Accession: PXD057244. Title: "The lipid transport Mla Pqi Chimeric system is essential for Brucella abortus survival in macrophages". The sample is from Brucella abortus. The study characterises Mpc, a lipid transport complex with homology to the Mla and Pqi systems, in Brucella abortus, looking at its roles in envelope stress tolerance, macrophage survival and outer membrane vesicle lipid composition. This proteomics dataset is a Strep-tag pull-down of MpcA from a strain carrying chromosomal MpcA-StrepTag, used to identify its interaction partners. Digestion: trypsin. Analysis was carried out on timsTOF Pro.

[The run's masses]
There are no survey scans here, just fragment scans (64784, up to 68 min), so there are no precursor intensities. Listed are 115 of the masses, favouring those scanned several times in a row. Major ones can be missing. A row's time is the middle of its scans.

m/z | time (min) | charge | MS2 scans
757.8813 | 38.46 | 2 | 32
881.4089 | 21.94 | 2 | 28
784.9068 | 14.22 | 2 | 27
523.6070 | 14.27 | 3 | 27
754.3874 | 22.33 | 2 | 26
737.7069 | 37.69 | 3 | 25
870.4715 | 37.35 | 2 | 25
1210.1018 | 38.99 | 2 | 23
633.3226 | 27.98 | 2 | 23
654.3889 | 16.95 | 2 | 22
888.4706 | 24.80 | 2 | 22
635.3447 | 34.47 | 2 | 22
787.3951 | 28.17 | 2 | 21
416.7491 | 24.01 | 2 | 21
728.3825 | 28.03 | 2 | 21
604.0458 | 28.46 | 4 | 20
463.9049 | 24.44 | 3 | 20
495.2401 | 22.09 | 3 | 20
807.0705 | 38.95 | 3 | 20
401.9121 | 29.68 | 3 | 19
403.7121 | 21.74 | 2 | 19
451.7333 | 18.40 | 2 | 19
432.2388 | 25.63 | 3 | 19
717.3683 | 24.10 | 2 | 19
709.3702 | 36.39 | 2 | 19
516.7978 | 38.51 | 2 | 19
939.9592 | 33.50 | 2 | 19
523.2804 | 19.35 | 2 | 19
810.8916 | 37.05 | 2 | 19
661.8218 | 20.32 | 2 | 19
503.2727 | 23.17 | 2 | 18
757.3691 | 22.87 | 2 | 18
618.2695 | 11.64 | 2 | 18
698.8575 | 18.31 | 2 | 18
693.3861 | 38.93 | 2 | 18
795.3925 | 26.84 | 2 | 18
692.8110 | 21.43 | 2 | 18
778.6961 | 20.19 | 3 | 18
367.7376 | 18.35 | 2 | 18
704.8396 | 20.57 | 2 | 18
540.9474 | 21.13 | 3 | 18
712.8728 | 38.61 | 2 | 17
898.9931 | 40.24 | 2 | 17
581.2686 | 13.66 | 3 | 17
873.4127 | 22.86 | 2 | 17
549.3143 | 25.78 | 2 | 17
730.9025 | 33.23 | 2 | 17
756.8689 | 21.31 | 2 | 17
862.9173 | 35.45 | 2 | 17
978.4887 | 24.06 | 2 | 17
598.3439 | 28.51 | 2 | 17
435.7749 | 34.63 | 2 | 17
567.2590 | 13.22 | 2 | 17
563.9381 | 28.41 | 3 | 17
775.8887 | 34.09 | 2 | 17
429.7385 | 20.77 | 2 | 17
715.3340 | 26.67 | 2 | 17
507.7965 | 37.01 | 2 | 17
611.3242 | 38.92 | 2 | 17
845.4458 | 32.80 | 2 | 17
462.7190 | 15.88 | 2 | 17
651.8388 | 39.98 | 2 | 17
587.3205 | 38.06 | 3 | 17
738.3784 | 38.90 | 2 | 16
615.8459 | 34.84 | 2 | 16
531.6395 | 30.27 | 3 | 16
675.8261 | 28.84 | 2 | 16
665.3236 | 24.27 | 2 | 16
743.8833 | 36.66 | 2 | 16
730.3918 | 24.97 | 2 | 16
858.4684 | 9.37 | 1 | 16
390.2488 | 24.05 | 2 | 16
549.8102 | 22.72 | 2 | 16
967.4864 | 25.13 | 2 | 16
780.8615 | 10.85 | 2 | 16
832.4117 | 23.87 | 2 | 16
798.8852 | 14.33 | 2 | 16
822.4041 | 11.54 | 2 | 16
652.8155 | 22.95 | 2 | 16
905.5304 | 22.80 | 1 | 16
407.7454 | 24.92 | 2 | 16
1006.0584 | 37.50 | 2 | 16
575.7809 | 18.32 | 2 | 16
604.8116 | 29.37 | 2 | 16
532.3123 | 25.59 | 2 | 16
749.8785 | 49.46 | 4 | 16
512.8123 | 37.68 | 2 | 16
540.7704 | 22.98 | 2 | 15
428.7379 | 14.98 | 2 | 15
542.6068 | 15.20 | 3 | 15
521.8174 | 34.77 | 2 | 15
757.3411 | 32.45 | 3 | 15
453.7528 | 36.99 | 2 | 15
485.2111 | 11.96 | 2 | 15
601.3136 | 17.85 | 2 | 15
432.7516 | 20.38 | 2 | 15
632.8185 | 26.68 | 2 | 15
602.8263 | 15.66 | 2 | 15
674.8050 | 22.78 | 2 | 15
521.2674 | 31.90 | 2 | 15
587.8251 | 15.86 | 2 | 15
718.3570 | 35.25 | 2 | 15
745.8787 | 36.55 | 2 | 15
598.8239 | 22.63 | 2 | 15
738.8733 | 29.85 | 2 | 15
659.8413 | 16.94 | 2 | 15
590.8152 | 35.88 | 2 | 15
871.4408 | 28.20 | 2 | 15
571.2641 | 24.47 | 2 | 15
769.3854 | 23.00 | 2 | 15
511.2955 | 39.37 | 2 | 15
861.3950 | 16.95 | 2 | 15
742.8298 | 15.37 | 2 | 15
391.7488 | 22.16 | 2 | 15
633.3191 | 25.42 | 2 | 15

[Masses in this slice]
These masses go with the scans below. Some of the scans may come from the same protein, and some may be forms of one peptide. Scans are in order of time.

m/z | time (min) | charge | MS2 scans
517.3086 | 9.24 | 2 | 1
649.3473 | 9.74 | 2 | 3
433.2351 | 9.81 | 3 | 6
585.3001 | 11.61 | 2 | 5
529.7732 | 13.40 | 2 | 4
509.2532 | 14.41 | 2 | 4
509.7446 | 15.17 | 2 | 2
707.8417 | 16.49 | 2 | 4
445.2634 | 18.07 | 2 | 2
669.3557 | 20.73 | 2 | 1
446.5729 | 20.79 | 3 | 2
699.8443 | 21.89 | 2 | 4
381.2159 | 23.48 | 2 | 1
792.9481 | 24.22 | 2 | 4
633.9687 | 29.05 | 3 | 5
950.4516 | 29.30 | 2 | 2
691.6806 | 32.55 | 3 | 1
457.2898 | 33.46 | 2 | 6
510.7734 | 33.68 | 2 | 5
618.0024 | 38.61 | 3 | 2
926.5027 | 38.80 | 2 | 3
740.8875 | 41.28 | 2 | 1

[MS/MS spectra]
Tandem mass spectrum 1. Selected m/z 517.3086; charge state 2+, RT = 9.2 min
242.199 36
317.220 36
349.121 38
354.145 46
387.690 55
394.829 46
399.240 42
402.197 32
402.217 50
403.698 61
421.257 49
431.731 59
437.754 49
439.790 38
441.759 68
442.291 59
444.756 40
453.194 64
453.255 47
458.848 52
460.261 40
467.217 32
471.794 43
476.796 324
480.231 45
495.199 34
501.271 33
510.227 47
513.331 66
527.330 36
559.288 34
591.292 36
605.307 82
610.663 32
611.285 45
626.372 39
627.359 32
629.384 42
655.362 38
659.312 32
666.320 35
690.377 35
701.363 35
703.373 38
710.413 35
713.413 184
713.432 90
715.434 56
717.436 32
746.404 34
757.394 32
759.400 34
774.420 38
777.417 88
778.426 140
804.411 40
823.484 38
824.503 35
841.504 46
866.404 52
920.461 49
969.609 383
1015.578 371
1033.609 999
Ranking:
#1 KKAEM[Oxidation]LGIK, low, 50%
From: Argininosuccinate synthase (argG, Q57FU2), if the peptide is right
Ion assignments:
242.199 36 n/a
317.220 36 y3
349.121 38 n/a
354.145 46 n/a
387.690 55 n/a
394.829 46 n/a
399.240 42 n/a
402.197 32 n/a
402.217 50 n/a
403.698 61 n/a
421.257 49 n/a
431.731 59 n/a
437.754 49 n/a
439.790 38 n/a
441.759 68 n/a
442.291 59 n/a
444.756 40 n/a
453.194 64 n/a
453.255 47 y8^2+
458.848 52 n/a
460.261 40 n/a
467.217 32 n/a
471.794 43 n/a
476.796 324 n/a
480.231 45 n/a
495.199 34 n/a
501.271 33 n/a
510.227 47 n/a
513.331 66 n/a
527.330 36 n/a
559.288 34 n/a
591.292 36 n/a
605.307 82 n/a
610.663 32 n/a
611.285 45 n/a
626.372 39 n/a
627.359 32 n/a
629.384 42 n/a
655.362 38 n/a
659.312 32 n/a
666.320 35 n/a
690.377 35 n/a
701.363 35 n/a
703.373 38 n/a
710.413 35 n/a
713.413 184 n/a
713.432 90 n/a
715.434 56 n/a
717.436 32 n/a
746.404 34 n/a
757.394 32 b7-NH3
759.400 34 y7-H2O
774.420 38 b7
777.417 88 y7
778.426 140 n/a
804.411 40 n/a
823.484 38 n/a
824.503 35 n/a
841.504 46 n/a
866.404 52 n/a
920.461 49 n/a
969.609 383 n/a
1015.578 371 n/a
1033.609 999 parent

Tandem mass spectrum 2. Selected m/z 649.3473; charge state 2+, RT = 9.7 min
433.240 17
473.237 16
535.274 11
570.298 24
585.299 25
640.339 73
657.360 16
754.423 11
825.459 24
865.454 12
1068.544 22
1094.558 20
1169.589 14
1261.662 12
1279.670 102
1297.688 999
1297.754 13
Ranking:
#1 KTGADAIAHGATGK, very high, 99%
From: Argininosuccinate synthase (argG, Q57FU2)
Ion assignments:
433.240 17 y5
473.237 16 b5
535.274 11 n/a
570.298 24 y6
585.299 25 y13^2+
640.339 73 parent-H2O^2+
657.360 16 b7
754.423 11 y8
825.459 24 y9
865.454 12 b9
1068.544 22 y12
1094.558 20 b12
1169.589 14 y13
1261.662 12 n/a
1279.670 102 n/a
1297.688 999 parent
1297.754 13 n/a

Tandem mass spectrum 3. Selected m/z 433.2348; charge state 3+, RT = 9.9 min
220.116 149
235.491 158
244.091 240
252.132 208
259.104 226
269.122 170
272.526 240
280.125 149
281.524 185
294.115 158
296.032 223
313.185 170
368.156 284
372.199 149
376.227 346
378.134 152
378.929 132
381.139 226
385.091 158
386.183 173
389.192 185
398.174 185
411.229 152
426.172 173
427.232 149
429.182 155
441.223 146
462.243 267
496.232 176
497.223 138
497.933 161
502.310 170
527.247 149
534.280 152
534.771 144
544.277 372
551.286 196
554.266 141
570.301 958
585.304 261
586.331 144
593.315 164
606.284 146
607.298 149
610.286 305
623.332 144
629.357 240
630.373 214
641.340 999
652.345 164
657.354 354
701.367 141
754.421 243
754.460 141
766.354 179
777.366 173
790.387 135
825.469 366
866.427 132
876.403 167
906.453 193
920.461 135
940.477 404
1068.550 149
The same neutral mass as scan 2, in a different charge state and at about the same time. Recurring here: scan 2's b7, y6, y8, y9, y12 and y13^2+.
Ranking:
#1 KTGADAIAHGATGK, very high, 99%
From: Argininosuccinate synthase (argG, Q57FU2)
Ion assignments:
220.116 149 n/a
235.491 158 n/a
244.091 240 internal GAD
252.132 208 n/a
259.104 226 n/a
269.122 170 n/a
272.526 240 n/a
280.125 149 n/a
281.524 185 n/a
294.115 158 n/a
296.032 223 n/a
313.185 170 n/a
368.156 284 n/a
372.199 149 n/a
376.227 346 n/a
378.134 152 n/a
378.929 132 n/a
381.139 226 n/a
385.091 158 n/a
386.183 173 n/a
389.192 185 n/a
398.174 185 n/a
411.229 152 n/a
426.172 173 n/a
427.232 149 parent-H2O^3+
429.182 155 n/a
441.223 146 n/a
462.243 267 n/a
496.232 176 n/a
497.223 138 n/a
497.933 161 n/a
502.310 170 n/a
527.247 149 b6-NH3
534.280 152 n/a
534.771 144 y12^2+
544.277 372 b6
551.286 196 n/a
554.266 141 n/a
570.301 958 y6
585.304 261 y13^2+
586.331 144 n/a
593.315 164 n/a
606.284 146 n/a
607.298 149 n/a
610.286 305 n/a
623.332 144 y7-H2O
629.357 240 n/a
630.373 214 n/a
641.340 999 y7
652.345 164 n/a
657.354 354 b7
701.367 141 n/a
754.421 243 y8
754.460 141 n/a
766.354 179 n/a
777.366 173 n/a
790.387 135 n/a
825.469 366 y9
866.427 132 n/a
876.403 167 n/a
906.453 193 n/a
920.461 135 n/a
940.477 404 y10
1068.550 149 y12

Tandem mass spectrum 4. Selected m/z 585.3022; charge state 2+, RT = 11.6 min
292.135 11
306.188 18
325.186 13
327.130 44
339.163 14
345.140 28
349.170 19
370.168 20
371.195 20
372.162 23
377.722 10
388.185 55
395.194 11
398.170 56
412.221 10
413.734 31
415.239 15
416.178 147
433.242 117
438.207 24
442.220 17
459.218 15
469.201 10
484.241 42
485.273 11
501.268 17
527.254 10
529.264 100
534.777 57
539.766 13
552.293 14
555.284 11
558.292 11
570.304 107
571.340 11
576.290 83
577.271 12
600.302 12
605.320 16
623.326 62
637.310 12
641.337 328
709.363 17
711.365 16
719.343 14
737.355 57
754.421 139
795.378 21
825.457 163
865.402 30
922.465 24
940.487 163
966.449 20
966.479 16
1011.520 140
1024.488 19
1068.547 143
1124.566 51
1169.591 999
Against scan 2, the neutral mass is about 128.09 Da lighter. Recurring here: scan 2's y5, y6, y8, y9 and y12. Shifted by that mass: that scan's b5 to 345.140 (b4 here), b7 to 529.264 (b6 here), b9 to 737.355 (b8 here), b12 to 966.479 (b11 here).
Ranking:
#1 TGADAIAHGATGK, very high, 99%
From: Argininosuccinate synthase (argG, Q57FU2)
Ion assignments:
292.135 11 n/a
306.188 18 n/a
325.186 13 n/a
327.130 44 b4-H2O
339.163 14 n/a
345.140 28 b4
349.170 19 n/a
370.168 20 n/a
371.195 20 internal ADAI
372.162 23 n/a
377.722 10 n/a
388.185 55 a5
395.194 11 n/a
398.170 56 b5-H2O
412.221 10 n/a
413.734 31 n/a
415.239 15 n/a
416.178 147 b5
433.242 117 y5
438.207 24 n/a
442.220 17 n/a
459.218 15 n/a
469.201 10 n/a
484.241 42 n/a
485.273 11 n/a
501.268 17 a6
527.254 10 n/a
529.264 100 b6
534.777 57 y12^2+
539.766 13 n/a
552.293 14 y6-H2O
555.284 11 n/a
558.292 11 n/a
570.304 107 y6
571.340 11 n/a
576.290 83 parent-H2O^2+
577.271 12 n/a
600.302 12 b7
605.320 16 n/a
623.326 62 y7-H2O
637.310 12 n/a
641.337 328 y7
709.363 17 a8
711.365 16 n/a
719.343 14 b8-H2O
737.355 57 b8
754.421 139 y8
795.378 21 n/a
825.457 163 y9
865.402 30 b10
922.465 24 y10-H2O
940.487 163 y10
966.449 20 n/a
966.479 16 b11
1011.520 140 y11
1024.488 19 n/a
1068.547 143 y12
1124.566 51 n/a
1169.591 999 parent

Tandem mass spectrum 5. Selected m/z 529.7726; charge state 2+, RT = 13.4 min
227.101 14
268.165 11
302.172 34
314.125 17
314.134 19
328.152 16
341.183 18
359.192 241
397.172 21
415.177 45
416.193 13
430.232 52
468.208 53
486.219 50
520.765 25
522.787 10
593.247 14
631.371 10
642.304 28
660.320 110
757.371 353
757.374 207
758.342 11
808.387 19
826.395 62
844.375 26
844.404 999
Ranking:
#1 TISPETAPDK, very high, 99%
From: Argininosuccinate synthase (argG, Q57FU2)
Ion assignments:
227.101 14 internal PE
268.165 11 n/a
302.172 34 b3
314.125 17 n/a
314.134 19 internal SPE
328.152 16 internal PET
341.183 18 y3-H2O
359.192 241 y3
397.172 21 n/a
415.177 45 n/a
416.193 13 n/a
430.232 52 y4
468.208 53 n/a
486.219 50 n/a
520.765 25 parent-H2O^2+
522.787 10 n/a
593.247 14 n/a
631.371 10 n/a
642.304 28 y6-H2O
660.320 110 y6
757.371 353 n/a
757.374 207 y7
758.342 11 n/a
808.387 19 n/a
826.395 62 y8-H2O
844.375 26 n/a
844.404 999 y8

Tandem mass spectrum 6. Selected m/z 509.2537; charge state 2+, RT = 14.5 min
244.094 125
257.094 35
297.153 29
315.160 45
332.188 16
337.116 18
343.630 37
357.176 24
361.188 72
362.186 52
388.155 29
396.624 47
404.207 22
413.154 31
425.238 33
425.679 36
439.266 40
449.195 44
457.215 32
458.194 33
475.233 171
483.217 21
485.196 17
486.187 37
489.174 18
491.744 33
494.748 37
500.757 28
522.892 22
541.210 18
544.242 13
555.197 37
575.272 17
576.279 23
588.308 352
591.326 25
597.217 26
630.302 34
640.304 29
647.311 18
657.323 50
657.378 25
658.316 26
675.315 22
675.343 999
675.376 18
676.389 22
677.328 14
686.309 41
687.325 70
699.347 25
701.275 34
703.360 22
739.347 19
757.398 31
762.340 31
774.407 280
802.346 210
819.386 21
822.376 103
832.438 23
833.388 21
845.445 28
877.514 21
Ranking:
#1 GDAVSINGER, very high, 99%
From: Argininosuccinate synthase (argG, Q57FU2)
Ion assignments:
244.094 125 b3
257.094 35 n/a
297.153 29 n/a
315.160 45 n/a
332.188 16 n/a
337.116 18 n/a
343.630 37 n/a
357.176 24 n/a
361.188 72 y3
362.186 52 n/a
388.155 29 n/a
396.624 47 n/a
404.207 22 n/a
413.154 31 n/a
425.238 33 n/a
425.679 36 n/a
439.266 40 n/a
449.195 44 n/a
457.215 32 y4-H2O
458.194 33 y4-NH3
475.233 171 y4
483.217 21 n/a
485.196 17 n/a
486.187 37 n/a
489.174 18 n/a
491.744 33 n/a
494.748 37 n/a
500.757 28 n/a
522.892 22 n/a
541.210 18 n/a
544.242 13 n/a
555.197 37 n/a
575.272 17 n/a
576.279 23 n/a
588.308 352 y5
591.326 25 n/a
597.217 26 n/a
630.302 34 n/a
640.304 29 b7-NH3
647.311 18 n/a
657.323 50 b7
657.378 25 n/a
658.316 26 y6-NH3
675.315 22 n/a
675.343 999 y6
675.376 18 n/a
676.389 22 n/a
677.328 14 n/a
686.309 41 n/a
687.325 70 n/a
699.347 25 n/a
701.275 34 n/a
703.360 22 n/a
739.347 19 n/a
757.398 31 y7-NH3
762.340 31 n/a
774.407 280 y7
802.346 210 n/a
819.386 21 n/a
822.376 103 n/a
832.438 23 n/a
833.388 21 n/a
845.445 28 y8
877.514 21 n/a

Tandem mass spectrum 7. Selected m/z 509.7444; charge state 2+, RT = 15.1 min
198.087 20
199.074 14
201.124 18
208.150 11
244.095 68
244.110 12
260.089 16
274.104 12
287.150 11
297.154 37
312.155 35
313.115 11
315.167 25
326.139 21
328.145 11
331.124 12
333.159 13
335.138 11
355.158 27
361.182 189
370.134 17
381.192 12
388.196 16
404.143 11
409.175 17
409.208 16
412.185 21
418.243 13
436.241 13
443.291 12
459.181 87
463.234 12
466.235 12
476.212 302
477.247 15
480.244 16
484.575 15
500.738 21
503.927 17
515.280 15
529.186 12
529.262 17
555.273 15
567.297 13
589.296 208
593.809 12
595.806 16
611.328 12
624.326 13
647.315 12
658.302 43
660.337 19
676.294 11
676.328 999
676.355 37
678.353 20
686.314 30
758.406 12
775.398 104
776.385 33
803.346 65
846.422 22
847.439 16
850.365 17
Against scan 6, the neutral mass is about 0.98 Da heavier. Shared peaks include that scan's b3 and y3. Shifted by that mass: scan 6's b7 to 658.302, y4 to 476.212, y5 to 589.296, y6 to 676.328, y7 to 775.398.
Ranking:
#1 GDAVSIN[Deamidated]GER, very high, 99%
From: Argininosuccinate synthase (argG, Q57FU2)
Ion assignments:
198.087 20 n/a
199.074 14 n/a
201.124 18 internal SI
208.150 11 n/a
244.095 68 b3
244.110 12 n/a
260.089 16 n/a
274.104 12 n/a
287.150 11 n/a
297.154 37 n/a
312.155 35 n/a
313.115 11 n/a
315.167 25 n/a
326.139 21 n/a
328.145 11 n/a
331.124 12 n/a
333.159 13 n/a
335.138 11 n/a
355.158 27 n/a
361.182 189 y3
370.134 17 n/a
381.192 12 n/a
388.196 16 y7^2+
404.143 11 n/a
409.175 17 n/a
409.208 16 n/a
412.185 21 b5-H2O
418.243 13 n/a
436.241 13 n/a
443.291 12 n/a
459.181 87 y4-NH3
463.234 12 n/a
466.235 12 n/a
476.212 302 y4
477.247 15 n/a
480.244 16 n/a
484.575 15 n/a
500.738 21 parent-H2O^2+
503.927 17 n/a
515.280 15 n/a
529.186 12 n/a
529.262 17 n/a
555.273 15 n/a
567.297 13 n/a
589.296 208 y5
593.809 12 n/a
595.806 16 n/a
611.328 12 n/a
624.326 13 n/a
647.315 12 n/a
658.302 43 b7
660.337 19 n/a
676.294 11 n/a
676.328 999 y6
676.355 37 n/a
678.353 20 n/a
686.314 30 n/a
758.406 12 n/a
775.398 104 y7
776.385 33 n/a
803.346 65 n/a
846.422 22 y8
847.439 16 n/a
850.365 17 n/a

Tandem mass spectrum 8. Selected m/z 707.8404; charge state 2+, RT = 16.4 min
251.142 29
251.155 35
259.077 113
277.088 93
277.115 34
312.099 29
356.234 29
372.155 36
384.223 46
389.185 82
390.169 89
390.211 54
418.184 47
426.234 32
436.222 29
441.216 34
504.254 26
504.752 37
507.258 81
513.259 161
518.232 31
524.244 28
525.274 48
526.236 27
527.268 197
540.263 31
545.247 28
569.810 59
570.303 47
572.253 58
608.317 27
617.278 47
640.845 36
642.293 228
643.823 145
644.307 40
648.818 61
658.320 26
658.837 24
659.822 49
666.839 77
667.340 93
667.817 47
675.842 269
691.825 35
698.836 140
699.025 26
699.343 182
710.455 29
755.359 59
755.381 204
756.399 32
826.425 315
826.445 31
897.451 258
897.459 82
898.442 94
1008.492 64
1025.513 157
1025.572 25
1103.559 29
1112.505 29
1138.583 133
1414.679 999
Ranking:
#1 EM[Oxidation]LQAAIDHSQR, very high, 99%
From: Argininosuccinate synthase (argG, Q57FU2)
Ion assignments:
251.142 29 n/a
251.155 35 n/a
259.077 113 b2-H2O
277.088 93 b2
277.115 34 n/a
312.099 29 n/a
356.234 29 n/a
372.155 36 b3-H2O
384.223 46 internal LQAA
389.185 82 internal M[Oxidation]LQ
390.169 89 b3
390.211 54 y3
418.184 47 n/a
426.234 32 n/a
436.222 29 n/a
441.216 34 n/a
504.254 26 y9-H2O^2+
504.752 37 y9-NH3^2+
507.258 81 n/a
513.259 161 y9^2+
518.232 31 b4
524.244 28 n/a
525.274 48 n/a
526.236 27 n/a
527.268 197 y4
540.263 31 n/a
545.247 28 n/a
569.810 59 y10^2+
570.303 47 n/a
572.253 58 n/a
608.317 27 n/a
617.278 47 n/a
640.845 36 n/a
642.293 228 y5
643.823 145 n/a
644.307 40 n/a
648.818 61 n/a
658.320 26 n/a
658.837 24 n/a
659.822 49 n/a
666.839 77 n/a
667.340 93 n/a
667.817 47 n/a
675.842 269 parent-CH4SO^2+
691.825 35 n/a
698.836 140 parent-H2O^2+
699.025 26 n/a
699.343 182 parent-H2O^2+ M+1
710.455 29 n/a
755.359 59 n/a
755.381 204 y6
756.399 32 n/a
826.425 315 y7
826.445 31 n/a
897.451 258 y8
897.459 82 n/a
898.442 94 n/a
1008.492 64 y9-NH3
1025.513 157 y9
1025.572 25 n/a
1103.559 29 n/a
1112.505 29 b10
1138.583 133 y10
1414.679 999 parent

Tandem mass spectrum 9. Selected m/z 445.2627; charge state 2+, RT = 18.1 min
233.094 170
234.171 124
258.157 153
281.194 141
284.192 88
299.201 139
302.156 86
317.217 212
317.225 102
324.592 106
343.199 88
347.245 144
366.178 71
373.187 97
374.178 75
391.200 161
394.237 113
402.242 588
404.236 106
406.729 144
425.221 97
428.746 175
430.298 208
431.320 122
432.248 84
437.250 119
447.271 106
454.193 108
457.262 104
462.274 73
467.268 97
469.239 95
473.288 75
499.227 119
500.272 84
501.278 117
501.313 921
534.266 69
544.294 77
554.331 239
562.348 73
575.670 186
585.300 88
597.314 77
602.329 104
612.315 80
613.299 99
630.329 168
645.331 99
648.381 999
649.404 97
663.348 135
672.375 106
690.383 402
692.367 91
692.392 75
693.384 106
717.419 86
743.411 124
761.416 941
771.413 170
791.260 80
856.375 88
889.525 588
Ranking:
#1 KAEMLGIK, very high, 99%
From: Argininosuccinate synthase (argG, Q57FU2)
Ion assignments:
233.094 170 n/a
234.171 124 n/a
258.157 153 n/a
281.194 141 n/a
284.192 88 n/a
299.201 139 n/a
302.156 86 n/a
317.217 212 y3
317.225 102 n/a
324.592 106 n/a
343.199 88 n/a
347.245 144 n/a
366.178 71 n/a
373.187 97 n/a
374.178 75 n/a
391.200 161 n/a
394.237 113 n/a
402.242 588 n/a
404.236 106 n/a
406.729 144 n/a
425.221 97 n/a
428.746 175 n/a
430.298 208 y4
431.320 122 n/a
432.248 84 n/a
437.250 119 n/a
447.271 106 n/a
454.193 108 n/a
457.262 104 n/a
462.274 73 n/a
467.268 97 n/a
469.239 95 n/a
473.288 75 n/a
499.227 119 n/a
500.272 84 n/a
501.278 117 n/a
501.313 921 n/a
534.266 69 n/a
544.294 77 n/a
554.331 239 n/a
562.348 73 n/a
575.670 186 n/a
585.300 88 n/a
597.314 77 n/a
602.329 104 a6
612.315 80 b6-H2O
613.299 99 b6-NH3
630.329 168 b6
645.331 99 n/a
648.381 999 n/a
649.404 97 n/a
663.348 135 n/a
672.375 106 y6-H2O
690.383 402 y6
692.367 91 n/a
692.392 75 n/a
693.384 106 n/a
717.419 86 n/a
743.411 124 b7
761.416 941 y7
771.413 170 n/a
791.260 80 n/a
856.375 88 n/a
889.525 588 n/a

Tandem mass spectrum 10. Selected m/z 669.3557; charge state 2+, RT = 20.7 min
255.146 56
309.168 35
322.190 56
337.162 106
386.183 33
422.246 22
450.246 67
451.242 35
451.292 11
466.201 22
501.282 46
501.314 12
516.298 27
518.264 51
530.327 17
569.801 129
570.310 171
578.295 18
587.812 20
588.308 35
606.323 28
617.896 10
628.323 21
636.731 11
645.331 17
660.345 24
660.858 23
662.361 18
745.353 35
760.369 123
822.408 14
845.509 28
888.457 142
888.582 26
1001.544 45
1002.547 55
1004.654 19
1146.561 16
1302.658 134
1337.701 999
Ranking:
#1 GAAHLKDELMPR, very high, 99%
From: Argininosuccinate synthase (argG, Q57FU2)
Ion assignments:
255.146 56 y2-NH3
309.168 35 a4
322.190 56 internal AHL
337.162 106 b4
386.183 33 y3-NH3
422.246 22 n/a
450.246 67 b5
451.242 35 n/a
451.292 11 n/a
466.201 22 n/a
501.282 46 y8^2+
501.314 12 n/a
516.298 27 y4
518.264 51 n/a
530.327 17 n/a
569.801 129 y9^2+
570.310 171 n/a
578.295 18 n/a
587.812 20 n/a
588.308 35 n/a
606.323 28 n/a
617.896 10 n/a
628.323 21 y5-NH3
636.731 11 n/a
645.331 17 y5
660.345 24 parent-H2O^2+
660.858 23 n/a
662.361 18 n/a
745.353 35 n/a
760.369 123 y6
822.408 14 b8
845.509 28 n/a
888.457 142 y7
888.582 26 n/a
1001.544 45 y8
1002.547 55 y8 M+1
1004.654 19 n/a
1146.561 16 b11-NH3
1302.658 134 n/a
1337.701 999 parent

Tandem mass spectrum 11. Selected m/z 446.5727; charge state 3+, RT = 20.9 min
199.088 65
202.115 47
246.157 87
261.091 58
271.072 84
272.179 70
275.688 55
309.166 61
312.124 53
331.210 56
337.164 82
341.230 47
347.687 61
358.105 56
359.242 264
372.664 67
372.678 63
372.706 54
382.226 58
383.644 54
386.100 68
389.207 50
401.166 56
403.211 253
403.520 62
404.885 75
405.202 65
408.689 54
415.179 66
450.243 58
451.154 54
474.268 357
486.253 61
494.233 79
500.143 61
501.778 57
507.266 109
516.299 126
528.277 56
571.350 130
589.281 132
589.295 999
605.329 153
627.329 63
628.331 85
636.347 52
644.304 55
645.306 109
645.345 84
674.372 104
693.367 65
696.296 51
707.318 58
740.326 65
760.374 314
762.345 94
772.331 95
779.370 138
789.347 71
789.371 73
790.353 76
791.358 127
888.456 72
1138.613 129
The same neutral mass as scan 10, in a different charge state and at about the same time. The peaks in common include that scan's b4, b5, y4, y5, y6 and y7.
Ranking:
#1 GAAHLKDELMPR, very high, 99%
From: Argininosuccinate synthase (argG, Q57FU2)
Ion assignments:
199.088 65 n/a
202.115 47 n/a
246.157 87 n/a
261.091 58 n/a
271.072 84 n/a
272.179 70 n/a
275.688 55 n/a
309.166 61 a4
312.124 53 n/a
331.210 56 n/a
337.164 82 b4
341.230 47 n/a
347.687 61 n/a
358.105 56 n/a
359.242 264 n/a
372.664 67 n/a
372.678 63 n/a
372.706 54 n/a
382.226 58 n/a
383.644 54 n/a
386.100 68 n/a
389.207 50 n/a
401.166 56 n/a
403.211 253 y3
403.520 62 n/a
404.885 75 n/a
405.202 65 n/a
408.689 54 n/a
415.179 66 n/a
450.243 58 b5
451.154 54 n/a
474.268 357 n/a
486.253 61 n/a
494.233 79 n/a
500.143 61 n/a
501.778 57 n/a
507.266 109 n/a
516.299 126 y4
528.277 56 n/a
571.350 130 n/a
589.281 132 n/a
589.295 999 n/a
605.329 153 y10^2+
627.329 63 y5-H2O
628.331 85 n/a
636.347 52 n/a
644.304 55 n/a
645.306 109 n/a
645.345 84 y5
674.372 104 n/a
693.367 65 b7
696.296 51 n/a
707.318 58 n/a
740.326 65 n/a
760.374 314 y6
762.345 94 n/a
772.331 95 n/a
779.370 138 n/a
789.347 71 n/a
789.371 73 n/a
790.353 76 n/a
791.358 127 n/a
888.456 72 y7
1138.613 129 y9

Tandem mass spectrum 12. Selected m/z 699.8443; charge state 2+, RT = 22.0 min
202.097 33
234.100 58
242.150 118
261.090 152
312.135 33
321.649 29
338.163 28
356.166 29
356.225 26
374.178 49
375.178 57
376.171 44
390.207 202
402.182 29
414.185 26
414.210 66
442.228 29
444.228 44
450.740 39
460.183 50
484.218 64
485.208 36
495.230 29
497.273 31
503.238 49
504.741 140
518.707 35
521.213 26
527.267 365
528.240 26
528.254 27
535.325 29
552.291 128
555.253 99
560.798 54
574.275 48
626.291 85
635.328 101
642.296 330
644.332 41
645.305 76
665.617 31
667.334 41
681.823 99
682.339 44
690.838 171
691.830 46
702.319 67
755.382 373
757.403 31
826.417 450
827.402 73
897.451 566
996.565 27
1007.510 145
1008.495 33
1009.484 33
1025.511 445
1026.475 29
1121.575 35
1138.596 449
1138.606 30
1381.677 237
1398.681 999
Compared with scan 8, the neutral mass is about 15.99 Da lighter. Shared peaks include scan 8's y3, y4, y5, y6, y7, y8, y9 and y10. Shifted by that mass: that scan's b2 to 261.090, b3 to 374.178.
Ranking:
#1 EMLQAAIDHSQR, very high, 99%
From: Argininosuccinate synthase (argG, Q57FU2)
Ion assignments:
202.097 33 n/a
234.100 58 n/a
242.150 118 internal LQ
261.090 152 b2
312.135 33 n/a
321.649 29 n/a
338.163 28 n/a
356.166 29 b3-H2O
356.225 26 n/a
374.178 49 b3
375.178 57 n/a
376.171 44 n/a
390.207 202 y3
402.182 29 n/a
414.185 26 n/a
414.210 66 n/a
442.228 29 n/a
444.228 44 internal MLQA
450.740 39 n/a
460.183 50 n/a
484.218 64 b4-H2O
485.208 36 b4-NH3
495.230 29 n/a
497.273 31 n/a
503.238 49 n/a
504.741 140 y9-NH3^2+
518.707 35 n/a
521.213 26 n/a
527.267 365 y4
528.240 26 n/a
528.254 27 n/a
535.325 29 n/a
552.291 128 n/a
555.253 99 b5-H2O
560.798 54 y10-H2O^2+
574.275 48 n/a
626.291 85 b6-H2O
635.328 101 y11^2+
642.296 330 y5
644.332 41 n/a
645.305 76 n/a
665.617 31 n/a
667.334 41 n/a
681.823 99 n/a
682.339 44 n/a
690.838 171 parent-H2O^2+
691.830 46 n/a
702.319 67 n/a
755.382 373 y6
757.403 31 b7
826.417 450 y7
827.402 73 n/a
897.451 566 y8
996.565 27 n/a
1007.510 145 y9-H2O
1008.495 33 y9-NH3
1009.484 33 b9
1025.511 445 y9
1026.475 29 n/a
1121.575 35 y10-NH3
1138.596 449 y10
1138.606 30 n/a
1381.677 237 n/a
1398.681 999 parent

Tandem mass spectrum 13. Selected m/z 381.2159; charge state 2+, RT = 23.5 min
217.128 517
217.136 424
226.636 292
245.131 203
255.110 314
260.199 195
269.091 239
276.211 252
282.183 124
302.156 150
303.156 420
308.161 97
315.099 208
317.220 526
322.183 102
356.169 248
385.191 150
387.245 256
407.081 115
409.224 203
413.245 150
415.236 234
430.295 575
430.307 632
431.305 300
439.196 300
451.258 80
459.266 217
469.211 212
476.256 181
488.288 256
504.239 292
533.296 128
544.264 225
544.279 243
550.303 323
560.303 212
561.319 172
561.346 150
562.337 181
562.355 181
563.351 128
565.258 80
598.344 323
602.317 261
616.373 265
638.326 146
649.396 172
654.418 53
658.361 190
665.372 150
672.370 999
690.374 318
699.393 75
Ranking:
#1 AEMLGIK, very high, 99%
From: Argininosuccinate synthase (argG, Q57FU2)
Ion assignments:
217.128 517 n/a
217.136 424 n/a
226.636 292 n/a
245.131 203 n/a
255.110 314 n/a
260.199 195 y2
269.091 239 n/a
276.211 252 n/a
282.183 124 n/a
302.156 150 internal MLG
303.156 420 n/a
308.161 97 n/a
315.099 208 n/a
317.220 526 y3
322.183 102 n/a
356.169 248 n/a
385.191 150 n/a
387.245 256 n/a
407.081 115 n/a
409.224 203 n/a
413.245 150 n/a
415.236 234 internal MLGI
430.295 575 n/a
430.307 632 y4
431.305 300 n/a
439.196 300 n/a
451.258 80 n/a
459.266 217 n/a
469.211 212 n/a
476.256 181 n/a
488.288 256 n/a
504.239 292 n/a
533.296 128 n/a
544.264 225 n/a
544.279 243 n/a
550.303 323 n/a
560.303 212 n/a
561.319 172 n/a
561.346 150 y5
562.337 181 n/a
562.355 181 n/a
563.351 128 n/a
565.258 80 n/a
598.344 323 n/a
602.317 261 n/a
616.373 265 n/a
638.326 146 n/a
649.396 172 n/a
654.418 53 n/a
658.361 190 n/a
665.372 150 n/a
672.370 999 y6-H2O
690.374 318 n/a
699.393 75 n/a

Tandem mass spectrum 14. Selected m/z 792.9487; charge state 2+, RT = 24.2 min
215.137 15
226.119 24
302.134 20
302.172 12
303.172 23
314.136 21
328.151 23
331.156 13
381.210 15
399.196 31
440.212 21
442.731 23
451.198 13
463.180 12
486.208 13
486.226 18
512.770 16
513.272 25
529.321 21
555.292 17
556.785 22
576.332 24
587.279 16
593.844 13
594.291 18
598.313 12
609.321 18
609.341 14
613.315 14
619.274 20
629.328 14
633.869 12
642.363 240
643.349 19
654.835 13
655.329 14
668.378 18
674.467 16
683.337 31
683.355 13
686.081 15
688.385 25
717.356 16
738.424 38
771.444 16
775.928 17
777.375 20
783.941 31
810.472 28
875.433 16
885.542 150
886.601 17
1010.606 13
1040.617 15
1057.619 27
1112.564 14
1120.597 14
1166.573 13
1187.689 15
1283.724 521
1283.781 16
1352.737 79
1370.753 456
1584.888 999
Relative to scan 5, this peptide measures about 526.35 Da heavier. Shared peaks include that scan's b3. Moved by the same mass: scan 5's y3 to 885.542 (y8 here), y7 to 1283.724 (y12 here), y8 to 1370.753 (y13 here).
Ranking:
#1 TISPETAPDKATIIK, high, 90%
From: Argininosuccinate synthase (argG, Q57FU2)
Ion assignments:
215.137 15 b2
226.119 24 n/a
302.134 20 internal ETA
302.172 12 b3
303.172 23 n/a
314.136 21 internal SPE
328.151 23 internal PET
331.156 13 n/a
381.210 15 b4-H2O
399.196 31 n/a
440.212 21 n/a
442.731 23 n/a
451.198 13 n/a
463.180 12 n/a
486.208 13 n/a
486.226 18 n/a
512.770 16 n/a
513.272 25 n/a
529.321 21 y10^2+
555.292 17 n/a
556.785 22 n/a
576.332 24 n/a
587.279 16 n/a
593.844 13 y11^2+
594.291 18 n/a
598.313 12 n/a
609.321 18 n/a
609.341 14 n/a
613.315 14 n/a
619.274 20 n/a
629.328 14 n/a
633.869 12 n/a
642.363 240 y12^2+
643.349 19 n/a
654.835 13 b13-NH3^2+
655.329 14 n/a
668.378 18 n/a
674.467 16 n/a
683.337 31 n/a
683.355 13 n/a
686.081 15 n/a
688.385 25 n/a
717.356 16 n/a
738.424 38 n/a
771.444 16 n/a
775.928 17 n/a
777.375 20 n/a
783.941 31 parent-H2O^2+
810.472 28 n/a
875.433 16 n/a
885.542 150 y8
886.601 17 n/a
1010.606 13 n/a
1040.617 15 y10-NH3
1057.619 27 y10
1112.564 14 n/a
1120.597 14 n/a
1166.573 13 n/a
1187.689 15 n/a
1283.724 521 y12
1283.781 16 n/a
1352.737 79 y13-H2O
1370.753 456 y13
1584.888 999 parent

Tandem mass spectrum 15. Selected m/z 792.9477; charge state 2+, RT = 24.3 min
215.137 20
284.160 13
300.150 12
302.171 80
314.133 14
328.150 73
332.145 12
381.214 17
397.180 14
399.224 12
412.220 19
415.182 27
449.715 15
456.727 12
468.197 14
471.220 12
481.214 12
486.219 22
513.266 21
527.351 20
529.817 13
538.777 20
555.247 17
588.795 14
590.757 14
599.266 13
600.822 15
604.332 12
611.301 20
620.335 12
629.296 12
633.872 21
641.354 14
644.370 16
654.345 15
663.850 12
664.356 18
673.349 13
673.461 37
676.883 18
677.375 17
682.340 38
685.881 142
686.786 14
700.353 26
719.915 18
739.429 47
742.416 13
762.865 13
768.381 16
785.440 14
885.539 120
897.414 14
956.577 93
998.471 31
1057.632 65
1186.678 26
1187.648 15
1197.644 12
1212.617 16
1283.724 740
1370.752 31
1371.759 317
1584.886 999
Same precursor as scan 14 and at about the same time. The peaks in common include that scan's b2, b3, y8, y10, y12 and y13.
Ranking:
#1 TISPETAPDKATIIK, very high, 99%
From: Argininosuccinate synthase (argG, Q57FU2)
Ion assignments:
215.137 20 b2
284.160 13 b3-H2O
300.150 12 n/a
302.171 80 b3
314.133 14 internal SPE
328.150 73 internal PET
332.145 12 n/a
381.214 17 b4-H2O
397.180 14 n/a
399.224 12 b4
412.220 19 internal APDK
415.182 27 internal SPET
449.715 15 n/a
456.727 12 n/a
468.197 14 n/a
471.220 12 n/a
481.214 12 n/a
486.219 22 n/a
513.266 21 internal PDKAT
527.351 20 y5-H2O
529.817 13 n/a
538.777 20 n/a
555.247 17 n/a
588.795 14 n/a
590.757 14 n/a
599.266 13 n/a
600.822 15 n/a
604.332 12 n/a
611.301 20 b6-H2O
620.335 12 n/a
629.296 12 n/a
633.872 21 n/a
641.354 14 n/a
644.370 16 n/a
654.345 15 b13-H2O^2+
663.850 12 n/a
664.356 18 n/a
673.349 13 n/a
673.461 37 y6
676.883 18 y13-H2O^2+
677.375 17 y13-NH3^2+
682.340 38 b7-H2O
685.881 142 y13^2+
686.786 14 n/a
700.353 26 b7
719.915 18 n/a
739.429 47 n/a
742.416 13 y14^2+
762.865 13 n/a
768.381 16 n/a
785.440 14 n/a
885.539 120 y8
897.414 14 n/a
956.577 93 y9
998.471 31 n/a
1057.632 65 y10
1186.678 26 y11
1187.648 15 n/a
1197.644 12 n/a
1212.617 16 b12
1283.724 740 y12
1370.752 31 y13
1371.759 317 n/a
1584.886 999 parent

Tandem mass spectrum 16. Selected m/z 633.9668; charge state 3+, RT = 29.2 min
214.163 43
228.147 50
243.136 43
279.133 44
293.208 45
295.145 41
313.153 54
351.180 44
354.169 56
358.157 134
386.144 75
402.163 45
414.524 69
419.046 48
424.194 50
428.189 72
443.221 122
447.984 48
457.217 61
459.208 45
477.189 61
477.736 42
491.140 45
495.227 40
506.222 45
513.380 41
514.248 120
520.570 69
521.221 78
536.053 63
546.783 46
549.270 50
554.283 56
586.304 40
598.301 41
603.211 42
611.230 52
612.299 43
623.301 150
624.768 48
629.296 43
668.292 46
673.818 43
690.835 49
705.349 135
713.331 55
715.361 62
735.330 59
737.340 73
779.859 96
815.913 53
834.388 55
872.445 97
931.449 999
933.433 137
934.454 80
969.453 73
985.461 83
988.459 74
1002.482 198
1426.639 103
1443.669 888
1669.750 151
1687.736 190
Ranking:
#1 VLEDPSQEAPEYVHMR, very high, 99%
From: Argininosuccinate synthase (argG, Q57FU2)
Ion assignments:
214.163 43 n/a
228.147 50 n/a
243.136 43 internal LE
279.133 44 n/a
293.208 45 n/a
295.145 41 n/a
313.153 54 internal PSQ
351.180 44 n/a
354.169 56 n/a
358.157 134 n/a
386.144 75 n/a
402.163 45 n/a
414.524 69 n/a
419.046 48 n/a
424.194 50 n/a
428.189 72 n/a
443.221 122 y3
447.984 48 n/a
457.217 61 y7-H2O^2+
459.208 45 n/a
477.189 61 n/a
477.736 42 n/a
491.140 45 n/a
495.227 40 n/a
506.222 45 n/a
513.380 41 n/a
514.248 120 n/a
520.570 69 n/a
521.221 78 n/a
536.053 63 n/a
546.783 46 n/a
549.270 50 n/a
554.283 56 b5
586.304 40 n/a
598.301 41 n/a
603.211 42 n/a
611.230 52 n/a
612.299 43 n/a
623.301 150 b6-H2O
624.768 48 n/a
629.296 43 n/a
668.292 46 n/a
673.818 43 y11^2+
690.835 49 n/a
705.349 135 y5
713.331 55 y12-H2O^2+
715.361 62 n/a
735.330 59 n/a
737.340 73 n/a
779.859 96 y13^2+
815.913 53 n/a
834.388 55 y6
872.445 97 n/a
931.449 999 y7
933.433 137 n/a
934.454 80 n/a
969.453 73 b9
985.461 83 y8-NH3
988.459 74 n/a
1002.482 198 y8
1426.639 103 y12-NH3
1443.669 888 y12
1669.750 151 y14-H2O
1687.736 190 y14

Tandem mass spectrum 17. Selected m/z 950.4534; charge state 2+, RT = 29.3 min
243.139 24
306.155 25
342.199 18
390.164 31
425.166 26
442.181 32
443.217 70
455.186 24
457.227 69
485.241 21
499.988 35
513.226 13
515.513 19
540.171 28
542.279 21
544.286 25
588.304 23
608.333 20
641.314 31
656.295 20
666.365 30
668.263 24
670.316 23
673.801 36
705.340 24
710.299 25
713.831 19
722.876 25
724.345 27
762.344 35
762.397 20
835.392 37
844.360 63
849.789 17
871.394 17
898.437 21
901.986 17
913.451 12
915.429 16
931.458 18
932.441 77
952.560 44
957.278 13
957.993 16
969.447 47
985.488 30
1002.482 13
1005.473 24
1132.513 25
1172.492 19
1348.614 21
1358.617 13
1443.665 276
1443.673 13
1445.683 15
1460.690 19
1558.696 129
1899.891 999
Same neutral mass as scan 16, in a different charge state and at about the same time. Recurring here: scan 16's b9, y3, y5, y7, y8 and y12.
Ranking:
#1 VLEDPSQEAPEYVHMR, very high, 99%
From: Argininosuccinate synthase (argG, Q57FU2)
Ion assignments:
243.139 24 n/a
306.155 25 y2
342.199 18 b3
390.164 31 internal PEY
425.166 26 n/a
442.181 32 n/a
443.217 70 y3
455.186 24 n/a
457.227 69 b4
485.241 21 n/a
499.988 35 n/a
513.226 13 internal PSQEA
515.513 19 n/a
540.171 28 n/a
542.279 21 y4
544.286 25 n/a
588.304 23 n/a
608.333 20 n/a
641.314 31 b6
656.295 20 n/a
666.365 30 n/a
668.263 24 n/a
670.316 23 n/a
673.801 36 y11^2+
705.340 24 y5
710.299 25 n/a
713.831 19 y12-NH3^2+
722.876 25 n/a
724.345 27 n/a
762.344 35 n/a
762.397 20 n/a
835.392 37 n/a
844.360 63 y14^2+
849.789 17 n/a
871.394 17 n/a
898.437 21 n/a
901.986 17 n/a
913.451 12 y7-H2O
915.429 16 n/a
931.458 18 y7
932.441 77 n/a
952.560 44 n/a
957.278 13 n/a
957.993 16 n/a
969.447 47 b9
985.488 30 n/a
1002.482 13 y8
1005.473 24 n/a
1132.513 25 n/a
1172.492 19 n/a
1348.614 21 n/a
1358.617 13 b12
1443.665 276 y12
1443.673 13 n/a
1445.683 15 n/a
1460.690 19 n/a
1558.696 129 y13
1899.891 999 parent

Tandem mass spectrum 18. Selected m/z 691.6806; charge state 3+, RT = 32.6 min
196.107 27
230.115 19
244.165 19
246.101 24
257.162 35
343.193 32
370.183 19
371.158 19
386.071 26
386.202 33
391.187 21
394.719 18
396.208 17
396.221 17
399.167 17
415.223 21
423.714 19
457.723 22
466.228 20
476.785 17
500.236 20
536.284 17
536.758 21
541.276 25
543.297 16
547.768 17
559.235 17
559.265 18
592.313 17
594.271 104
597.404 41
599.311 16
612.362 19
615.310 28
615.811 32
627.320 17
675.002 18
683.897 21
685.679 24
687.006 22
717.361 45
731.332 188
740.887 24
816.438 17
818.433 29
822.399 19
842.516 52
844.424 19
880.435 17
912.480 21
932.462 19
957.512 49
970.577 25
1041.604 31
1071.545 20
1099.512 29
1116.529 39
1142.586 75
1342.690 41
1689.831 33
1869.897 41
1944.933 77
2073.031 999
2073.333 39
Ranking:
#1 KGEAPFSVDANLLHSSSEGK, very high, 99%
From: Argininosuccinate synthase (argG, Q57FU2)
Ion assignments:
196.107 27 n/a
230.115 19 n/a
244.165 19 n/a
246.101 24 n/a
257.162 35 n/a
343.193 32 n/a
370.183 19 n/a
371.158 19 n/a
386.071 26 n/a
386.202 33 b4
391.187 21 n/a
394.719 18 n/a
396.208 17 n/a
396.221 17 n/a
399.167 17 n/a
415.223 21 n/a
423.714 19 n/a
457.723 22 b9-NH3^2+
466.228 20 b9^2+
476.785 17 n/a
500.236 20 n/a
536.284 17 y10^2+
536.758 21 n/a
541.276 25 n/a
543.297 16 n/a
547.768 17 n/a
559.235 17 n/a
559.265 18 n/a
592.313 17 n/a
594.271 104 y6
597.404 41 n/a
599.311 16 n/a
612.362 19 n/a
615.310 28 b12^2+
615.811 32 b12^2+ M+1
627.320 17 n/a
675.002 18 n/a
683.897 21 n/a
685.679 24 parent-H2O^3+
687.006 22 n/a
717.361 45 b7
731.332 188 y7
740.887 24 n/a
816.438 17 b8
818.433 29 n/a
822.399 19 n/a
842.516 52 n/a
844.424 19 y8
880.435 17 n/a
912.480 21 n/a
932.462 19 n/a
957.512 49 y9
970.577 25 n/a
1041.604 31 n/a
1071.545 20 y10
1099.512 29 b11-NH3
1116.529 39 b11
1142.586 75 y11
1342.690 41 b13
1689.831 33 n/a
1869.897 41 b18
1944.933 77 y19
2073.031 999 parent
2073.333 39 n/a

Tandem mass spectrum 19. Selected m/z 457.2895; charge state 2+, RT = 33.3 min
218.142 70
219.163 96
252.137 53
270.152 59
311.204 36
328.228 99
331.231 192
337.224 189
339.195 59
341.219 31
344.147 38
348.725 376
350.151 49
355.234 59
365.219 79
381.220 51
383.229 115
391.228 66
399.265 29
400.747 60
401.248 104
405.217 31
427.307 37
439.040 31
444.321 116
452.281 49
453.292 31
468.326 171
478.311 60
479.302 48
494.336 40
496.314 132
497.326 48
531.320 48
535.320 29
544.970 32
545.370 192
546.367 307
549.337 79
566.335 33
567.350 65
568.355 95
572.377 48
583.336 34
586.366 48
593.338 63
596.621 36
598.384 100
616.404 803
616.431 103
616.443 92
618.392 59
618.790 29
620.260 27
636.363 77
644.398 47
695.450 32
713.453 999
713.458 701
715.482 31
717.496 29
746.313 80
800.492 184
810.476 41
Ranking:
#1 LSPATLLAK, very high, 99%
From: Argininosuccinate synthase (argG, Q57FU2)
Ion assignments:
218.142 70 n/a
219.163 96 n/a
252.137 53 n/a
270.152 59 n/a
311.204 36 n/a
328.228 99 n/a
331.231 192 y3
337.224 189 n/a
339.195 59 n/a
341.219 31 n/a
344.147 38 n/a
348.725 376 y7-NH3^2+
350.151 49 n/a
355.234 59 n/a
365.219 79 n/a
381.220 51 n/a
383.229 115 internal PATL
391.228 66 n/a
399.265 29 n/a
400.747 60 y8^2+
401.248 104 n/a
405.217 31 n/a
427.307 37 n/a
439.040 31 n/a
444.321 116 y4
452.281 49 n/a
453.292 31 n/a
468.326 171 n/a
478.311 60 n/a
479.302 48 n/a
494.336 40 n/a
496.314 132 internal PATLL
497.326 48 n/a
531.320 48 n/a
535.320 29 n/a
544.970 32 n/a
545.370 192 y5
546.367 307 n/a
549.337 79 n/a
566.335 33 n/a
567.350 65 internal PATLLA
568.355 95 n/a
572.377 48 n/a
583.336 34 b6
586.366 48 n/a
593.338 63 n/a
596.621 36 n/a
598.384 100 y6-H2O
616.404 803 y6
616.431 103 n/a
616.443 92 n/a
618.392 59 n/a
618.790 29 n/a
620.260 27 n/a
636.363 77 n/a
644.398 47 n/a
695.450 32 y7-H2O
713.453 999 y7
713.458 701 n/a
715.482 31 n/a
717.496 29 n/a
746.313 80 n/a
800.492 184 y8
810.476 41 n/a

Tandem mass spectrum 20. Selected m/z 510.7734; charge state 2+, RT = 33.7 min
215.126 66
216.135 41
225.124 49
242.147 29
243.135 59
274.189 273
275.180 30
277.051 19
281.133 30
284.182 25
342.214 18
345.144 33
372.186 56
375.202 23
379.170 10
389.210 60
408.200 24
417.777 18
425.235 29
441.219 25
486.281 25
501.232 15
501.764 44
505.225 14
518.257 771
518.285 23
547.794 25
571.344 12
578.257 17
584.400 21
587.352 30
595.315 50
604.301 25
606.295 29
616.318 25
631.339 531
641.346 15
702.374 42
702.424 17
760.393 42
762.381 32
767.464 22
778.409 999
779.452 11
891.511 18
Ranking:
#1 EIFIEDVR, very high, 99%
From: Argininosuccinate synthase (argG, Q57FU2)
Ion assignments:
215.126 66 n/a
216.135 41 n/a
225.124 49 b2-H2O
242.147 29 n/a
243.135 59 b2
274.189 273 y2
275.180 30 n/a
277.051 19 n/a
281.133 30 n/a
284.182 25 n/a
342.214 18 n/a
345.144 33 n/a
372.186 56 b3-H2O
375.202 23 n/a
379.170 10 n/a
389.210 60 y3
408.200 24 n/a
417.777 18 n/a
425.235 29 n/a
441.219 25 n/a
486.281 25 n/a
501.232 15 y4-NH3
501.764 44 parent-H2O^2+
505.225 14 n/a
518.257 771 y4
518.285 23 n/a
547.794 25 n/a
571.344 12 n/a
578.257 17 n/a
584.400 21 n/a
587.352 30 n/a
595.315 50 n/a
604.301 25 n/a
606.295 29 n/a
616.318 25 n/a
631.339 531 y5
641.346 15 n/a
702.374 42 n/a
702.424 17 n/a
760.393 42 y6-H2O
762.381 32 n/a
767.464 22 n/a
778.409 999 y6
779.452 11 n/a
891.511 18 y7

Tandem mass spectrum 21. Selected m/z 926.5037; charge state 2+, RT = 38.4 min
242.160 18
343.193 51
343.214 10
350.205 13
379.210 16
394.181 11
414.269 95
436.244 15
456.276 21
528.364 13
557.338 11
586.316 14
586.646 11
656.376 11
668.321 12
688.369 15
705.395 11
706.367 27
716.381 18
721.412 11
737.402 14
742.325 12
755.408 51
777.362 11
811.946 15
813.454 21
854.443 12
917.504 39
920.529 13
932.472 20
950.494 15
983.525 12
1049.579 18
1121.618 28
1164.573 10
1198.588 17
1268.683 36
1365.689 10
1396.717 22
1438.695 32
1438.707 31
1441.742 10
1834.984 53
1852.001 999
Ranking:
#1 TQLLEFAEQHQIPVAK, high, 90%
From: Argininosuccinate synthase (argG, Q57FU2)
Ion assignments:
242.160 18 n/a
343.193 51 b3
343.214 10 n/a
350.205 13 n/a
379.210 16 n/a
394.181 11 n/a
414.269 95 y4
436.244 15 n/a
456.276 21 b4
528.364 13 n/a
557.338 11 n/a
586.316 14 n/a
586.646 11 n/a
656.376 11 n/a
668.321 12 n/a
688.369 15 n/a
705.395 11 n/a
706.367 27 n/a
716.381 18 n/a
721.412 11 n/a
737.402 14 n/a
742.325 12 n/a
755.408 51 y13^2+
777.362 11 n/a
811.946 15 y14^2+
813.454 21 n/a
854.443 12 n/a
917.504 39 parent-H2O^2+
920.529 13 y8
932.472 20 b8
950.494 15 n/a
983.525 12 n/a
1049.579 18 y9
1121.618 28 n/a
1164.573 10 n/a
1198.588 17 n/a
1268.683 36 n/a
1365.689 10 n/a
1396.717 22 y12
1438.695 32 n/a
1438.707 31 b12
1441.742 10 n/a
1834.984 53 n/a
1852.001 999 parent

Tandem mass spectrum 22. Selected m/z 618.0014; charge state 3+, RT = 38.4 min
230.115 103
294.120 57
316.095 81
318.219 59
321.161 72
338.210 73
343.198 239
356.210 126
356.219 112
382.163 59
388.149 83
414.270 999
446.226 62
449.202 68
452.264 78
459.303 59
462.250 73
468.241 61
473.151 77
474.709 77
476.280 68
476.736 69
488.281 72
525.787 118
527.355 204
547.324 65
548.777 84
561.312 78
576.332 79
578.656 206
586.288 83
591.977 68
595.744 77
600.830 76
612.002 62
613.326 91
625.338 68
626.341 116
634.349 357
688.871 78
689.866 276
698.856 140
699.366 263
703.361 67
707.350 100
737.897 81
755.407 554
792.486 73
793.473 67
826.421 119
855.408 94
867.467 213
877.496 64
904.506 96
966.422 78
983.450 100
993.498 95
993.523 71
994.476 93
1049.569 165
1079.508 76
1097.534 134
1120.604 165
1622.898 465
Same neutral mass as scan 21, in a different charge state and at about the same time. Recurring here: scan 21's b3, y4, y9 and y13^2+.
Ranking:
#1 TQLLEFAEQHQIPVAK, very high, 99%
From: Argininosuccinate synthase (argG, Q57FU2)
Ion assignments:
230.115 103 b2
294.120 57 n/a
316.095 81 n/a
318.219 59 n/a
321.161 72 n/a
338.210 73 internal LLE-H2O
343.198 239 b3
356.210 126 n/a
356.219 112 internal LLE
382.163 59 n/a
388.149 83 n/a
414.270 999 y4
446.226 62 n/a
449.202 68 n/a
452.264 78 y8-NH3^2+
459.303 59 n/a
462.250 73 n/a
468.241 61 n/a
473.151 77 n/a
474.709 77 n/a
476.280 68 n/a
476.736 69 n/a
488.281 72 n/a
525.787 118 n/a
527.355 204 y5
547.324 65 n/a
548.777 84 n/a
561.312 78 n/a
576.332 79 n/a
578.656 206 n/a
586.288 83 n/a
591.977 68 n/a
595.744 77 n/a
600.830 76 n/a
612.002 62 parent-H2O^3+
613.326 91 n/a
625.338 68 y11-H2O^2+
626.341 116 n/a
634.349 357 y11^2+
688.871 78 n/a
689.866 276 y12-H2O^2+
698.856 140 y12^2+
699.366 263 n/a
703.361 67 n/a
707.350 100 n/a
737.897 81 n/a
755.407 554 y13^2+
792.486 73 y7
793.473 67 n/a
826.421 119 n/a
855.408 94 n/a
867.467 213 y15-NH3^2+
877.496 64 n/a
904.506 96 n/a
966.422 78 n/a
983.450 100 n/a
993.498 95 n/a
993.523 71 n/a
994.476 93 n/a
1049.569 165 y9
1079.508 76 n/a
1097.534 134 n/a
1120.604 165 y10
1622.898 465 y14

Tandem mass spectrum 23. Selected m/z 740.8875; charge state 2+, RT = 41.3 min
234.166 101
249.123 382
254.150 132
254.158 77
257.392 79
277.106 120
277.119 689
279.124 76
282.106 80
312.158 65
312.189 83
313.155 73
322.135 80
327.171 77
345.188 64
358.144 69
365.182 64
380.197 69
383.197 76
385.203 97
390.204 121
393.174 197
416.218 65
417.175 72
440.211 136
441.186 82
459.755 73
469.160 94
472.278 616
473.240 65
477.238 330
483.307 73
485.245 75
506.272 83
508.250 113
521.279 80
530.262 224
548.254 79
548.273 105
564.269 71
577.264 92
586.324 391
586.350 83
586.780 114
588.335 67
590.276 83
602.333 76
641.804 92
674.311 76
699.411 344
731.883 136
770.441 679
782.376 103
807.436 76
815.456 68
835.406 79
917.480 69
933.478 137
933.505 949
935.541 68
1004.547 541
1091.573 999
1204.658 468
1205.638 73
Ranking:
#1 FELSAYALNPDIK, very high, 99%
From: Argininosuccinate synthase (argG, Q57FU2)
Ion assignments:
234.166 101 n/a
249.123 382 a2
254.150 132 n/a
254.158 77 n/a
257.392 79 n/a
277.106 120 n/a
277.119 689 b2
279.124 76 n/a
282.106 80 n/a
312.158 65 n/a
312.189 83 n/a
313.155 73 n/a
322.135 80 n/a
327.171 77 n/a
345.188 64 n/a
358.144 69 n/a
365.182 64 n/a
380.197 69 n/a
383.197 76 n/a
385.203 97 n/a
390.204 121 b3
393.174 197 n/a
416.218 65 n/a
417.175 72 n/a
440.211 136 n/a
441.186 82 n/a
459.755 73 n/a
469.160 94 n/a
472.278 616 y4
473.240 65 n/a
477.238 330 b4
483.307 73 n/a
485.245 75 n/a
506.272 83 n/a
508.250 113 n/a
521.279 80 n/a
530.262 224 b5-H2O
548.254 79 n/a
548.273 105 b5
564.269 71 n/a
577.264 92 n/a
586.324 391 y5
586.350 83 n/a
586.780 114 n/a
588.335 67 n/a
590.276 83 n/a
602.333 76 n/a
641.804 92 n/a
674.311 76 n/a
699.411 344 y6
731.883 136 parent-H2O^2+
770.441 679 y7
782.376 103 b7
807.436 76 n/a
815.456 68 n/a
835.406 79 n/a
917.480 69 n/a
933.478 137 n/a
933.505 949 y8
935.541 68 n/a
1004.547 541 y9
1091.573 999 y10
1204.658 468 y11
1205.638 73 n/a

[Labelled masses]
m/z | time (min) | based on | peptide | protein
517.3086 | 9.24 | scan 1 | KKAEM[Oxidation]LGIK (uncertain) | argG, if the peptide is right
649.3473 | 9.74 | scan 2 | KTGADAIAHGATGK | argG
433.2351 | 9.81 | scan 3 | KTGADAIAHGATGK | argG
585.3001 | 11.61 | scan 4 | TGADAIAHGATGK | argG
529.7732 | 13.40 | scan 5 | TISPETAPDK | argG
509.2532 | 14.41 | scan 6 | GDAVSINGER | argG
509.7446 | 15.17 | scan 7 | GDAVSIN[Deamidated]GER | argG
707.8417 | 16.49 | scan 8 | EM[Oxidation]LQAAIDHSQR | argG
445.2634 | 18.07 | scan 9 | KAEMLGIK | argG
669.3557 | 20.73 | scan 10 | GAAHLKDELMPR | argG
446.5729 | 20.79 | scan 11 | GAAHLKDELMPR | argG
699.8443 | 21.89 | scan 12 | EMLQAAIDHSQR | argG
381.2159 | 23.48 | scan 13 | AEMLGIK | argG
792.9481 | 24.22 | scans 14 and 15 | TISPETAPDKATIIK | argG
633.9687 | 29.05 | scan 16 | VLEDPSQEAPEYVHMR | argG
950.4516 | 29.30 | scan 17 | VLEDPSQEAPEYVHMR | argG
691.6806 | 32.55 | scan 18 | KGEAPFSVDANLLHSSSEGK | argG
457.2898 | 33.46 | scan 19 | LSPATLLAK | argG
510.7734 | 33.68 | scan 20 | EIFIEDVR | argG
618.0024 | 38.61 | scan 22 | TQLLEFAEQHQIPVAK | argG
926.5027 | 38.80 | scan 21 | TQLLEFAEQHQIPVAK | argG
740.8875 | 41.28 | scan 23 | FELSAYALNPDIK | argG

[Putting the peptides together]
- Scans 2, 3, 4, 5, 6, 7, 8, 9, 10, 11, 12, 13, 14, 15, 16, 17, 18, 19, 20, 21, 22 and 23: 15 peptides of Argininosuccinate synthase (argG, Q57FU2). These scans cover residues 54-69, 112-125, 132-144, 158-173, 176-226, 232-250, 302-313 and 329-340 of its 406 residues. Scan 1 may belong here too.